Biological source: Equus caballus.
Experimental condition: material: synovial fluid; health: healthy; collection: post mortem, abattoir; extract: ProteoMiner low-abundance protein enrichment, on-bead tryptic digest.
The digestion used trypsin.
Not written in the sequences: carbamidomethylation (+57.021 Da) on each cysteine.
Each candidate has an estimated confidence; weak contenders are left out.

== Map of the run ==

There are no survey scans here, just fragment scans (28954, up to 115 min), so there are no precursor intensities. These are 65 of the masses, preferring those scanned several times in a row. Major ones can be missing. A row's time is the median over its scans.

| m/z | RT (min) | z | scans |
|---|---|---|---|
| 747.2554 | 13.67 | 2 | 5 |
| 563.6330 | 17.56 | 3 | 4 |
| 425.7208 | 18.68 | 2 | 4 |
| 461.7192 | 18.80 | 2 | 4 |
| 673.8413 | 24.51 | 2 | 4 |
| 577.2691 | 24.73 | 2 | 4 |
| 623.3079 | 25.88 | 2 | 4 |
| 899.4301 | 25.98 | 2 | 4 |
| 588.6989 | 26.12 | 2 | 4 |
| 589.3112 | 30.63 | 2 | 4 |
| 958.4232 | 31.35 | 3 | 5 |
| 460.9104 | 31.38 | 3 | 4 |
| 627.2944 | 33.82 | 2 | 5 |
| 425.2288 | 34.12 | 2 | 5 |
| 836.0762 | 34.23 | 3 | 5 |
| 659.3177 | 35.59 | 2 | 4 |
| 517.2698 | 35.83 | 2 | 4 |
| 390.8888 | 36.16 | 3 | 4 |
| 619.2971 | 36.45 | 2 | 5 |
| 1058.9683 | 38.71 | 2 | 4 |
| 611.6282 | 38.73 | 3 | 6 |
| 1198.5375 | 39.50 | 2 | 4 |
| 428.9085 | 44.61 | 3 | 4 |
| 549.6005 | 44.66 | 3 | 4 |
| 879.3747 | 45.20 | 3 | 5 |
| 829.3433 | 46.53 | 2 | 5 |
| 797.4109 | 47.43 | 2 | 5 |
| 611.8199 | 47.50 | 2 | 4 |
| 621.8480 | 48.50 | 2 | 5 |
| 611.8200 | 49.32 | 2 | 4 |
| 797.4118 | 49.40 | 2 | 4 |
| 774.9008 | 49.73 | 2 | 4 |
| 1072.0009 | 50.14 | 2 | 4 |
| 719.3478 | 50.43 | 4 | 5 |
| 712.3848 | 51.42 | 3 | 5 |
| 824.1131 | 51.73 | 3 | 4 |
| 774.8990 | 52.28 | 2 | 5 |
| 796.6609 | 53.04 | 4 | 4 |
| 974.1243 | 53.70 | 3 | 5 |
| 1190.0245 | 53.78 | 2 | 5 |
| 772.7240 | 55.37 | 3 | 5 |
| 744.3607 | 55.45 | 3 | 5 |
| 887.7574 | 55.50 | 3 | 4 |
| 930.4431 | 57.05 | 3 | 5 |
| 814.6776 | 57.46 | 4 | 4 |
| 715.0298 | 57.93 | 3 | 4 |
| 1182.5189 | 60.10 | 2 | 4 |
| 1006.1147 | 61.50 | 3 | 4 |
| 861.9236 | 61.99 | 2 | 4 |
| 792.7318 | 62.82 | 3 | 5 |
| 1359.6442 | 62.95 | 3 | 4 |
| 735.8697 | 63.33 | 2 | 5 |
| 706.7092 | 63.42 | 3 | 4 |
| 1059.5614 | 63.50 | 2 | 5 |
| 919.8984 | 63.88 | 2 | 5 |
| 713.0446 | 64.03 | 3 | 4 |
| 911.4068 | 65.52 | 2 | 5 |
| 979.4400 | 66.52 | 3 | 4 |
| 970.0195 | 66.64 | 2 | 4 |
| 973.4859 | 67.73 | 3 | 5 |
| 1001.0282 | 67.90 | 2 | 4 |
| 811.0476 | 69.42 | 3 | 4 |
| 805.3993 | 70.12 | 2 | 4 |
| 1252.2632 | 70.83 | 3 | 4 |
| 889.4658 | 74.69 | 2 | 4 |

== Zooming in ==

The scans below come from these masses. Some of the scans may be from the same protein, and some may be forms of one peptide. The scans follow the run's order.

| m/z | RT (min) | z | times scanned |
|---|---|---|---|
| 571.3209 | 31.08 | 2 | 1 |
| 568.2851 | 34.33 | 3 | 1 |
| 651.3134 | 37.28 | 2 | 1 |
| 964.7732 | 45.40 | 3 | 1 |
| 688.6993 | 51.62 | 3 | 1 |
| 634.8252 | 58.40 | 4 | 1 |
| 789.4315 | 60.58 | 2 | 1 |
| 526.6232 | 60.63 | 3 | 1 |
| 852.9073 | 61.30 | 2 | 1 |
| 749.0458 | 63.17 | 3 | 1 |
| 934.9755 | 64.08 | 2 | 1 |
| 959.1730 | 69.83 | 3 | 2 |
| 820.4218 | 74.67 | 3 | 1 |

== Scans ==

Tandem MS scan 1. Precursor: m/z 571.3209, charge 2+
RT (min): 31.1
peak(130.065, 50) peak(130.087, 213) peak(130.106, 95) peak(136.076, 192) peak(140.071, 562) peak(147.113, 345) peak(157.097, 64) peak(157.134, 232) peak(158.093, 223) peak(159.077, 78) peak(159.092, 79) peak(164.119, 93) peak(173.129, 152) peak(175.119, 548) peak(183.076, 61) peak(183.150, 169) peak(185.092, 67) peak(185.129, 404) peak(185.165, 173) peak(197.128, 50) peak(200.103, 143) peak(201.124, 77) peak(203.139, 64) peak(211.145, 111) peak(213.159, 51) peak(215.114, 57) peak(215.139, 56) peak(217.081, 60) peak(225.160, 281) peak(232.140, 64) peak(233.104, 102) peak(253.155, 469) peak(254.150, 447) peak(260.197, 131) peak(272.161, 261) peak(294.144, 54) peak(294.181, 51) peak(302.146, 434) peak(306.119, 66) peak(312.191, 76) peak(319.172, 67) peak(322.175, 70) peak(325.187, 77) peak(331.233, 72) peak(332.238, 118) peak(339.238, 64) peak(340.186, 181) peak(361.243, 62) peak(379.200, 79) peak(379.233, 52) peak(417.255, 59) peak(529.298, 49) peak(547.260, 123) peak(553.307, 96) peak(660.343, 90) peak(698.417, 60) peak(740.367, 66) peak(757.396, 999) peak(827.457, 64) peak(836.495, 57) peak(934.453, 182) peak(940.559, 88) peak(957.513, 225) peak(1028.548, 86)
Rank 1: IASLPINNGSR
Certainty: confident
Next best: n/a
Protein: Sorting nexin-1 (SNX1, A0A5F5PGU1)
Peak identities: a2 (157.134) | y1-NH3 (158.093) | int. AS (159.077) | int. SL-CO (173.129) | y1 (175.119) | int. LP-CO (183.150) | b2 (185.129) | int. SL (201.124) | int. LP (211.145) | b3-H2O (254.150) | b3 (272.161) | y3-NH3 (302.146) | y3 (319.172) | int. PIN (325.187) | y7^2+ (379.200) | y5 (547.260) | y6 (660.343) | y7-NH3 (740.367) | y7 (757.396) | y9 (957.513) | y10 (1028.548)

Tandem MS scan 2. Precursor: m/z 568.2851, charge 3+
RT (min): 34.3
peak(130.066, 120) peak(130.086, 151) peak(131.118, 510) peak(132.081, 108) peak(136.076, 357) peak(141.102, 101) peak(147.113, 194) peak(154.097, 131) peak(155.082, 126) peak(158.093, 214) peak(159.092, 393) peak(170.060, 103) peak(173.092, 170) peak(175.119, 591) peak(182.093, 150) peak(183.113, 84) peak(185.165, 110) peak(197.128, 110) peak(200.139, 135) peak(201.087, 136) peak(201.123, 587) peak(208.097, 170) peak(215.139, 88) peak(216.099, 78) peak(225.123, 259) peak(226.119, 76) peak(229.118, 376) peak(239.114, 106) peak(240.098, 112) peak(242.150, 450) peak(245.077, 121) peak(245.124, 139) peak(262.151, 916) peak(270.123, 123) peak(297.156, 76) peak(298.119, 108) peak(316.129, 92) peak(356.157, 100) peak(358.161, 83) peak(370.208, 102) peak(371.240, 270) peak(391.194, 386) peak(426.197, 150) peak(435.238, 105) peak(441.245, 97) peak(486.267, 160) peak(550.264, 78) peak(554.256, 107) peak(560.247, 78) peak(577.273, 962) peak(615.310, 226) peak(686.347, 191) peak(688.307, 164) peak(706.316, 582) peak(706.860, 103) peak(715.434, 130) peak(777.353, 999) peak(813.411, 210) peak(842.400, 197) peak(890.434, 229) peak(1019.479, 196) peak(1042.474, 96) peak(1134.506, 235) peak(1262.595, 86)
Rank 1: LQQAKDEIAEWESR
Certainty: confident
Next best: n/a
Protein: Sorting nexin-1 (SNX1, A0A5F5PGU1)
Peak identities: y1-NH3 (158.093) | W immonium (159.092) | int. AE-CO (173.092) | y1 (175.119) | int. AK (200.139) | int. AE (201.087) | b2-NH3 (225.123) | b2 (242.150) | int. DE (245.077) | y2-NH3 (245.124) | y2 (262.151) | int. EW-H2O (298.119) | int. EW (316.129) | int. DEI (358.161) | b3 (370.208) | y3 (391.194) | b4 (441.245) | y4-NH3 (560.247) | y4 (577.273) | y5-H2O (688.307) | y5 (706.316) | y6 (777.353) | b7 (813.411) | y7 (890.434) | y8 (1019.479) | y9 (1134.506) | y10 (1262.595)

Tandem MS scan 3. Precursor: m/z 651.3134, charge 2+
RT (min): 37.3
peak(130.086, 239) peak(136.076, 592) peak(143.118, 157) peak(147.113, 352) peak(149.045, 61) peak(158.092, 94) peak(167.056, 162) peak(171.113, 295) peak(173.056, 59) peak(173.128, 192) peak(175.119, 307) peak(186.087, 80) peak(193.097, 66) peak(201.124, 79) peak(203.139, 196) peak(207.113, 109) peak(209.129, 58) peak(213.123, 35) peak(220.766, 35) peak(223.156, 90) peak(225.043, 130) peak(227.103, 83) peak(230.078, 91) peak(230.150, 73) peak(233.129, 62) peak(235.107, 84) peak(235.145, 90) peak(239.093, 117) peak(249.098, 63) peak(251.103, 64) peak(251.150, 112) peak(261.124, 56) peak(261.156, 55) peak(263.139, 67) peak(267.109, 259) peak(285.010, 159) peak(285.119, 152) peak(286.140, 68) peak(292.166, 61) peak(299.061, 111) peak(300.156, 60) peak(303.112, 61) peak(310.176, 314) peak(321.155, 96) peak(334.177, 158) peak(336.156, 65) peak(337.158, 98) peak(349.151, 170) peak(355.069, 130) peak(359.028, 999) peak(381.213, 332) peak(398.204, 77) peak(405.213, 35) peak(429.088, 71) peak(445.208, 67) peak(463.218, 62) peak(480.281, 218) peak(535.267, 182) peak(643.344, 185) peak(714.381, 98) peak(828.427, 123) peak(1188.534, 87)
Rank 1: IGDGMNAYVAYK
Certainty: confident
Next best: n/a
Protein: Sorting nexin-1 (SNX1, A0A5F5PGU1)
Peak identities: y1-NH3 (130.086) | Y immonium (136.076) | a2 (143.118) | y1 (147.113) | b2 (171.113) | int. GDG (230.078) | b3 (286.140) | y2-H2O (292.166) | int. GMN (303.112) | y2 (310.176) | int. AYV (334.177) | int. NAY (349.151) | y3 (381.213) | int. AYVA (405.213) | y4 (480.281) | y5 (643.344) | y6 (714.381) | y7 (828.427) | y11 (1188.534)

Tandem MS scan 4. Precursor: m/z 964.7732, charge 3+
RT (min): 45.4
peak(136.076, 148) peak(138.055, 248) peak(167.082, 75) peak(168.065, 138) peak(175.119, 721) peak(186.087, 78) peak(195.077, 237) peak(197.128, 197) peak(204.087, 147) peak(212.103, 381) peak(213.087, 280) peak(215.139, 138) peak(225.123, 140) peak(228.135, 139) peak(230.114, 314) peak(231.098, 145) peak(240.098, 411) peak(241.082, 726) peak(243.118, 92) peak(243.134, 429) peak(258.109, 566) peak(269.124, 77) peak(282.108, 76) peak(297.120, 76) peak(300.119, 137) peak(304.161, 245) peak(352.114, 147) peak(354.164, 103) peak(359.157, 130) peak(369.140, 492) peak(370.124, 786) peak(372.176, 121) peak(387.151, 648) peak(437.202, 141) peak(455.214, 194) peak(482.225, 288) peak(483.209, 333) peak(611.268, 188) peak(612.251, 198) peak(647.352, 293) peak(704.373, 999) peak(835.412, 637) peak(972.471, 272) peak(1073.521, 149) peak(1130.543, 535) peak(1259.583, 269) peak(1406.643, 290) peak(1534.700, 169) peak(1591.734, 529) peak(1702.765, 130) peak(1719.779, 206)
Rank 1: QEELESTEAGVQGGAFEGTHMGPFVER
Certainty: confident
Next best: n/a
Protein: EH domain containing 2 (EHD2, A0A9L0RQ67)
Peak identities: y1 (175.119) | int. QG (186.087) | int. TE-H2O (213.087) | int. EL-CO (215.139) | int. EL-H2O (225.123) | int. VQ (228.135) | a2 (230.114) | int. TE (231.098) | b2-H2O (240.098) | b2-NH3 (241.082) | int. EL (243.134) | b2 (258.109) | y2 (304.161) | int. EEL-H2O (354.164) | a3 (359.157) | b3-H2O (369.140) | b3-NH3 (370.124) | int. EEL (372.176) | b3 (387.151) | b4-H2O (482.225) | b4-NH3 (483.209) | b5-H2O (611.268) | b5-NH3 (612.251) | y5 (647.352) | y6 (704.373) | y7 (835.412) | y8 (972.471) | y9 (1073.521) | y10 (1130.543) | y11 (1259.583) | y12 (1406.643) | y14 (1534.700) | y15 (1591.734) | y16-NH3 (1702.765) | y16 (1719.779)

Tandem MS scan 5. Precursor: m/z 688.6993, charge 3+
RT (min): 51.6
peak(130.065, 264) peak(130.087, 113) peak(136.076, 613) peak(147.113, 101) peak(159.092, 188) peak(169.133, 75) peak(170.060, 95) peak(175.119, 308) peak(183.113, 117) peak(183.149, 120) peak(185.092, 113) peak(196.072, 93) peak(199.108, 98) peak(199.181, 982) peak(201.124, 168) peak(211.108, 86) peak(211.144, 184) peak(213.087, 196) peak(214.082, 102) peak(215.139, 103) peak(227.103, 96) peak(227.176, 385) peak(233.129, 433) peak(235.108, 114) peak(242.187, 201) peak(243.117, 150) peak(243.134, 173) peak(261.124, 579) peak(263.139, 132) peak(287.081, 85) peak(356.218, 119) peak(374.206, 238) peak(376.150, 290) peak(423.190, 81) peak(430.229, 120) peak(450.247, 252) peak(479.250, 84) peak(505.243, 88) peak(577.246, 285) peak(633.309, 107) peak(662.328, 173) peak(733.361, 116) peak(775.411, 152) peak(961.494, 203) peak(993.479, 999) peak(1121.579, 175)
Rank 1: LLEVDPYLKPYAPDFQR
Certainty: confident
Next best: n/a
Protein: 1,4-alpha-glucan-branching enzyme (GBE1, Q6EAS5)
Peak identities: Y immonium (136.076) | y1 (175.119) | int. DP-CO (185.092) | a2 (199.181) | int. DP (213.087) | int. LE-CO (215.139) | b2 (227.176) | int. PY-CO (233.129) | int. YA (235.108) | int. LK (242.187) | int. LE (243.134) | int. PY (261.124) | b3 (356.218) | int. PYL (374.206) | int. DPY (376.150) | y3 (450.247) | y5 (662.328) | y6 (733.361) | y8 (993.479) | y9 (1121.579)

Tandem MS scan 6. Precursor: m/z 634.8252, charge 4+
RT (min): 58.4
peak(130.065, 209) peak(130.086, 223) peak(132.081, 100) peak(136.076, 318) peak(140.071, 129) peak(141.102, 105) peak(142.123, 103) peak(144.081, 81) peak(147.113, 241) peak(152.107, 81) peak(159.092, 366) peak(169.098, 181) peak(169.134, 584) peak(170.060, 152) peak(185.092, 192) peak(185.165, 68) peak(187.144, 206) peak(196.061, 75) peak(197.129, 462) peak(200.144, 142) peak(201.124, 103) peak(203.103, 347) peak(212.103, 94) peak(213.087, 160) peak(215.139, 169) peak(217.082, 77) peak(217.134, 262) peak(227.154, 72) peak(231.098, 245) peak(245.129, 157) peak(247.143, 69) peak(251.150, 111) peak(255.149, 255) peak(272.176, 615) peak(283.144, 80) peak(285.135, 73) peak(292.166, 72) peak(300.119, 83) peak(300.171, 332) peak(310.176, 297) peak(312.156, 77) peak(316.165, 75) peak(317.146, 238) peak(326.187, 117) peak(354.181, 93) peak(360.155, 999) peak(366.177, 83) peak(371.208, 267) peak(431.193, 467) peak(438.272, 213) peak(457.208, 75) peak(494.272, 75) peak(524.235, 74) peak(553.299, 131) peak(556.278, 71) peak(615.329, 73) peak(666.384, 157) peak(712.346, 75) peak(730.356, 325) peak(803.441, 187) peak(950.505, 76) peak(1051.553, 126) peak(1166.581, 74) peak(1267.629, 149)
Rank 1: WLAPFDPVLTETDTFHLDKYK
Certainty: confident
Next best: n/a
Protein: Serpin family A member 10 (SERPINA10, A0A5F5Q4D2)
Peak identities: y1-NH3 (130.086) | Y immonium (136.076) | y1 (147.113) | W immonium (159.092) | a2 (272.176) | y2-H2O (292.166) | b2 (300.171) | y2 (310.176) | int. DPV (312.156) | int. APF (316.165) | int. PFD (360.155) | int. HLD (366.177) | b3 (371.208) | int. APFD (431.193) | y3 (438.272) | int. PFDP (457.208) | int. HLDK (494.272) | y4 (553.299) | int. PFDPV (556.278) | b5 (615.329) | y5 (666.384) | b6-H2O (712.346) | b6 (730.356) | y6 (803.441) | y7 (950.505) | y8 (1051.553) | y9 (1166.581) | y10 (1267.629)

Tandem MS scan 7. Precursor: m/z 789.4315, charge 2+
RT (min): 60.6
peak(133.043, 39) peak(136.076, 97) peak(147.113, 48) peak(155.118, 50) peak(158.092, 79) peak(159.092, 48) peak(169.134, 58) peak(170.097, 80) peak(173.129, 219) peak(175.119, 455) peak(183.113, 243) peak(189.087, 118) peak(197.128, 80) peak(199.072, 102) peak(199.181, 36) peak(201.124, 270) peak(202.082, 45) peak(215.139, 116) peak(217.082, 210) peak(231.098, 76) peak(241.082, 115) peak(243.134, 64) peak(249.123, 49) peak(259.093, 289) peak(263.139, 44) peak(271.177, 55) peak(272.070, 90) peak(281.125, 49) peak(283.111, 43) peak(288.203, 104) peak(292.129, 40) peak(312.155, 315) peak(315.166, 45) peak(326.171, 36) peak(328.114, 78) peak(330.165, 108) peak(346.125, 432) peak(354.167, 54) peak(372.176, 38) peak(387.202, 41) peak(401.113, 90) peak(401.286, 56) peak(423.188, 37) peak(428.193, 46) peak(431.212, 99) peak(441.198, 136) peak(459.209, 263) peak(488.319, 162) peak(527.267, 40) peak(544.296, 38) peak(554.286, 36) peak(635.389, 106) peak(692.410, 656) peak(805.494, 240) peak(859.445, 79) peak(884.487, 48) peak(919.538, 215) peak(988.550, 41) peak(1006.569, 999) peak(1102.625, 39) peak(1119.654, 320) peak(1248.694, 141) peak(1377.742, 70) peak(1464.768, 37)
Rank 1: LSEEISNLGFSLLR
Certainty: confident
Next best: n/a
Protein: Serpin family A member 10 (SERPINA10, A0A5F5Q4D2)
Peak identities: y1-NH3 (158.092) | a2 (173.129) | y1 (175.119) | b2-H2O (183.113) | int. SE-CO (189.087) | int. SE-H2O (199.072) | b2 (201.124) | int. SN (202.082) | int. EI-CO (215.139) | int. SE (217.082) | int. EE-CO (231.098) | int. EE-H2O (241.082) | int. EI (243.134) | int. EE (259.093) | y2-NH3 (271.177) | y2 (288.203) | int. GFS (292.129) | b3-H2O (312.155) | int. ISN (315.166) | int. SEE-H2O (328.114) | b3 (330.165) | int. SEE (346.125) | int. EEI-H2O (354.167) | int. EEI (372.176) | y3 (401.286) | a4 (431.212) | b4-H2O (441.198) | b4 (459.209) | y4 (488.319) | b5-H2O (554.286) | y5 (635.389) | y6 (692.410) | y7 (805.494) | y8 (919.538) | y9-H2O (988.550) | y9 (1006.569) | y10-NH3 (1102.625) | y10 (1119.654) | y11 (1248.694) | y12 (1377.742) | y13 (1464.768)

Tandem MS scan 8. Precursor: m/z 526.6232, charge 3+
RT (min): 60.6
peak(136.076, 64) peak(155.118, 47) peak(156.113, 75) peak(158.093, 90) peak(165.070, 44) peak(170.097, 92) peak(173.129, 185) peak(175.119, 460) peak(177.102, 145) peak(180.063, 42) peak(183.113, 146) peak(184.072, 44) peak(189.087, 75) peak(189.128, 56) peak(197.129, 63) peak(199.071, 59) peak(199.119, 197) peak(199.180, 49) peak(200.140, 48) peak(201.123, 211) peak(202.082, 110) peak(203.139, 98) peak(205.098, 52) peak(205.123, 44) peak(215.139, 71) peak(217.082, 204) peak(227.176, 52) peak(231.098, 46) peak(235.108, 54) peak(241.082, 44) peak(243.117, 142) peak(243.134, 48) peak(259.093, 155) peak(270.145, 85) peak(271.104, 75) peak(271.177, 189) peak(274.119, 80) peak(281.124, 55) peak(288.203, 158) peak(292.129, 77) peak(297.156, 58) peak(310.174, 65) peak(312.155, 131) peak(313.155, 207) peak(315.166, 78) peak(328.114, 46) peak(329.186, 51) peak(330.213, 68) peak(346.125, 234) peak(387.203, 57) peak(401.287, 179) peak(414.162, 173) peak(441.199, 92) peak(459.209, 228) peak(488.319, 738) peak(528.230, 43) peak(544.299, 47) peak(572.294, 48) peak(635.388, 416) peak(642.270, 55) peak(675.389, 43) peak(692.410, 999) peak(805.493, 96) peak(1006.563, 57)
The same neutral mass as scan 7, at another charge and at about the same time. Shared peaks include that scan's y1, y2, y3, y4, y5, y6, y7 and y9.
Rank 1: LSEEISNLGFSLLR
Certainty: confident
Next best: n/a
Protein: Serpin family A member 10 (SERPINA10, A0A5F5Q4D2)
Peak identities: y1-NH3 (158.093) | a2 (173.129) | y1 (175.119) | int. GF-CO (177.102) | b2-H2O (183.113) | int. SN-H2O (184.072) | int. SE-CO (189.087) | int. SE-H2O (199.071) | int. LL-CO (199.180) | b2 (201.123) | int. SN (202.082) | int. GF (205.098) | int. EI-CO (215.139) | int. SE (217.082) | int. LL (227.176) | int. EE-CO (231.098) | int. FS (235.108) | int. EE-H2O (241.082) | int. EI (243.134) | int. EE (259.093) | y2-NH3 (271.177) | int. GFS-H2O (274.119) | y2 (288.203) | int. GFS (292.129) | int. ISN-H2O (297.156) | b3-H2O (312.155) | int. ISN (315.166) | int. SEE-H2O (328.114) | int. SEE (346.125) | y3 (401.287) | b4-H2O (441.199) | b4 (459.209) | y4 (488.319) | a5 (544.299) | b5 (572.294) | y5 (635.388) | y6-NH3 (675.389) | y6 (692.410) | y7 (805.493) | y9 (1006.563)

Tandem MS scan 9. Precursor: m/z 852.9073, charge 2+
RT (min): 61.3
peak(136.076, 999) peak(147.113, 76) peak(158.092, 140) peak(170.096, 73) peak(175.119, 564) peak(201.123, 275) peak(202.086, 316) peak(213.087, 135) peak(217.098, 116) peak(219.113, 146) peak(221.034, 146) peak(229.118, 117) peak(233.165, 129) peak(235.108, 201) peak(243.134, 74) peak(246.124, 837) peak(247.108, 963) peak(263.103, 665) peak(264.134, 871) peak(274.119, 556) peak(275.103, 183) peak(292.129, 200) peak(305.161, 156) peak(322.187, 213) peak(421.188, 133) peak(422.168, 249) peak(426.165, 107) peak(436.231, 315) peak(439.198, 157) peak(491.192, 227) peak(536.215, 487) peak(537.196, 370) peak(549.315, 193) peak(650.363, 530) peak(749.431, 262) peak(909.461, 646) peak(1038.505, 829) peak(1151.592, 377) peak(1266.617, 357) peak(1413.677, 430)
Rank 1: QYFDIECVTLNFR
Certainty: confident
Next best: n/a
Protein: Serpin family A member 10 (SERPINA10, A0A5F5Q4D2)
Peak identities: Y immonium (136.076) | y1-NH3 (158.092) | y1 (175.119) | int. VT (201.123) | int. DI (229.118) | int. FD-CO (235.108) | int. IE (243.134) | int. FD (263.103) | a2 (264.134) | b2-H2O (274.119) | b2-NH3 (275.103) | b2 (292.129) | y2-NH3 (305.161) | y2 (322.187) | b3-H2O (421.188) | b3-NH3 (422.168) | int. YFD (426.165) | y3 (436.231) | b3 (439.198) | b4-H2O (536.215) | b4-NH3 (537.196) | y4 (549.315) | y5 (650.363) | y6 (749.431) | y7 (909.461) | y8 (1038.505) | y9 (1151.592) | y10 (1266.617) | y11 (1413.677)

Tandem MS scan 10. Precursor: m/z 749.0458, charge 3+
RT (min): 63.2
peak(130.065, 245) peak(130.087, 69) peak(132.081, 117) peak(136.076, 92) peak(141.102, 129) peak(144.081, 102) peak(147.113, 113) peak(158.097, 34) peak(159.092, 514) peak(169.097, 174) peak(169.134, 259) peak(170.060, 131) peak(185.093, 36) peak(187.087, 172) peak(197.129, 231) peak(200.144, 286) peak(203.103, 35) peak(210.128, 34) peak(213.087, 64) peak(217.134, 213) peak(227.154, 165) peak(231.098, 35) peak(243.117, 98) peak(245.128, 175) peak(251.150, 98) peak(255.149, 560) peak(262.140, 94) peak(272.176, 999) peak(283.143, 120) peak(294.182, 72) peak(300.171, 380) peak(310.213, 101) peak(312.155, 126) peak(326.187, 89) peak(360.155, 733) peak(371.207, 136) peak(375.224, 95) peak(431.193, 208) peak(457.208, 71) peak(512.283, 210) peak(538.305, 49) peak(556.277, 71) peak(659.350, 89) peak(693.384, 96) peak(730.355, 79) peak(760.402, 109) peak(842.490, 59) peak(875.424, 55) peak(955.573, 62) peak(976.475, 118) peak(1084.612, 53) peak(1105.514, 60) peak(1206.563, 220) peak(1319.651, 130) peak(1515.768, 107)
Compared with scan 6, this peptide measures about 291.16 Da lighter. Shared peaks include scan 6's b2, b3, b6 and y1. Moved by the same mass: that scan's y4 to 262.140 (y2 here), y5 to 375.224 (y3 here), y6 to 512.283 (y4 here), y7 to 659.350 (y5 here), y8 to 760.402 (y6 here).
Rank 1: WLAPFDPVLTETDTFHLDK
Certainty: confident
Next best: n/a
Protein: Serpin family A member 10 (SERPINA10, A0A5F5Q4D2)
Peak identities: y1-NH3 (130.087) | y1 (147.113) | W immonium (159.092) | y2 (262.140) | a2 (272.176) | b2 (300.171) | int. PVL (310.213) | int. DPV (312.155) | int. PFD (360.155) | b3 (371.207) | y3 (375.224) | int. APFD (431.193) | int. PFDP (457.208) | y4 (512.283) | int. PFDPV (556.277) | y5 (659.350) | b6 (730.355) | y6 (760.402) | y7 (875.424) | y8 (976.475) | y9 (1105.514) | y10 (1206.563) | y11 (1319.651) | y13 (1515.768)

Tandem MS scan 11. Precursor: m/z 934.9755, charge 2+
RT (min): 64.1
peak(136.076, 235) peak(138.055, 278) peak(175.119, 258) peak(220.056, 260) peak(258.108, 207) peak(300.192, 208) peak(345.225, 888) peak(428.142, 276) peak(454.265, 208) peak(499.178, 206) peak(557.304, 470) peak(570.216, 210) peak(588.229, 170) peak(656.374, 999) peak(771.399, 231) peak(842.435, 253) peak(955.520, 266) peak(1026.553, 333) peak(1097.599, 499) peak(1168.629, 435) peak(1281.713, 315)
Rank 1: ADGSDAALAAALADVPDLGR
Certainty: confident
Next best: n/a
Protein: 1,4-alpha-glucan-branching enzyme (GBE1, Q6EAS5)
Peak identities: y1 (175.119) | int. DAA (258.108) | y3 (345.225) | b5-H2O (428.142) | b6-H2O (499.178) | y5 (557.304) | b7-H2O (570.216) | b7 (588.229) | y6 (656.374) | y7 (771.399) | y8 (842.435) | y9 (955.520) | y10 (1026.553) | y11 (1097.599) | y12 (1168.629) | y13 (1281.713)

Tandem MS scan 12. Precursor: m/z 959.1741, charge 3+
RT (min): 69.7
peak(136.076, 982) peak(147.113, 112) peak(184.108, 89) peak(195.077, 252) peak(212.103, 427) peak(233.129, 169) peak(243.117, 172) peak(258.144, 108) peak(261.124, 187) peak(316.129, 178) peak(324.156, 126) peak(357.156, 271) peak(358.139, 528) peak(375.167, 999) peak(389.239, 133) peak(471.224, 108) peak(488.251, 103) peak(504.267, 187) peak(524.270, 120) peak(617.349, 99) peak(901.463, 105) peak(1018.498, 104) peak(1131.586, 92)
Rank 1: NPYLPPETVTYLKDILTANDIDIEK
Certainty: fairly confident
Next best: n/a
Protein: Apolipoprotein D (APOD, A0A9L0SZP4)
Peak identities: Y immonium (136.076) | y1 (147.113) | a2 (184.108) | b2-NH3 (195.077) | b2 (212.103) | int. PY-CO (233.129) | y2-H2O (258.144) | int. PY (261.124) | int. PPE (324.156) | b3-H2O (357.156) | b3-NH3 (358.139) | b3 (375.167) | y3 (389.239) | b4-NH3 (471.224) | b4 (488.251) | y4 (504.267) | int. PPETV (524.270) | y5 (617.349) | y9 (1018.498) | y10 (1131.586)

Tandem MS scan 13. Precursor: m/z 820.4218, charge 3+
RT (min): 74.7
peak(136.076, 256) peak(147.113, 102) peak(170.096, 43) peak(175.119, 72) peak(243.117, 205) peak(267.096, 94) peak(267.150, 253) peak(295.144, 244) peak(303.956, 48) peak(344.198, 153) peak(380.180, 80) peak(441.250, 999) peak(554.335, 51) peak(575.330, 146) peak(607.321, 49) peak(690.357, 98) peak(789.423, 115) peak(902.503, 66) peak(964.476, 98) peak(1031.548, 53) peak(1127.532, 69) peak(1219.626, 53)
Rank 1: IGDHLALEDYLSTELVDTWLR
Certainty: confident
Next best: n/a
Protein: Serpin family A member 10 (SERPINA10, A0A5F5Q4D2)
Peak identities: Y immonium (136.076) | y1 (175.119) | y4 (575.330) | b6 (607.321) | y5 (690.357) | y6 (789.423) | y7 (902.503) | b9 (964.476) | y8 (1031.548) | b10 (1127.532) | y10 (1219.626)

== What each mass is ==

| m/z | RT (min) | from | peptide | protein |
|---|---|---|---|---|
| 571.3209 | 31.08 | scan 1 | IASLPINNGSR | SNX1 |
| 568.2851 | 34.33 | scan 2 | LQQAKDEIAEWESR | SNX1 |
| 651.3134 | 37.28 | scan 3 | IGDGMNAYVAYK | SNX1 |
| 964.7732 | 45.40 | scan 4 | QEELESTEAGVQGGAFEGTHMGPFVER | EHD2 |
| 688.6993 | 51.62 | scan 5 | LLEVDPYLKPYAPDFQR | GBE1 |
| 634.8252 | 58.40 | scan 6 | WLAPFDPVLTETDTFHLDKYK | SERPINA10 |
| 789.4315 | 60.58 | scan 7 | LSEEISNLGFSLLR | SERPINA10 |
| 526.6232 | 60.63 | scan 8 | LSEEISNLGFSLLR | SERPINA10 |
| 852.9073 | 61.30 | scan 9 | QYFDIECVTLNFR | SERPINA10 |
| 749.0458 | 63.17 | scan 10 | WLAPFDPVLTETDTFHLDK | SERPINA10 |
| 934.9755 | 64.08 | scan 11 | ADGSDAALAAALADVPDLGR | GBE1 |
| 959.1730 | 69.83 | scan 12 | NPYLPPETVTYLKDILTANDIDIEK | APOD |
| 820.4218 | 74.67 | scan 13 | IGDHLALEDYLSTELVDTWLR | SERPINA10 |

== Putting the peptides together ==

- Scans 1, 2 and 3: 3 peptides of Sorting nexin-1 (SNX1, A0A5F5PGU1). These scans cover residues 62-72, 192-203 and 483-496 of its 559 residues.
- Scans 5 and 11: 2 peptides of 1,4-alpha-glucan-branching enzyme (GBE1, Q6EAS5). These scans cover residues 8-44 of its 699 residues.
- Scans 6, 7, 8, 9, 10 and 13: 5 peptides of Serpin family A member 10 (SERPINA10, A0A5F5Q4D2). These scans cover residues 107-120, 216-228, 274-294 and 338-358 of its 476 residues.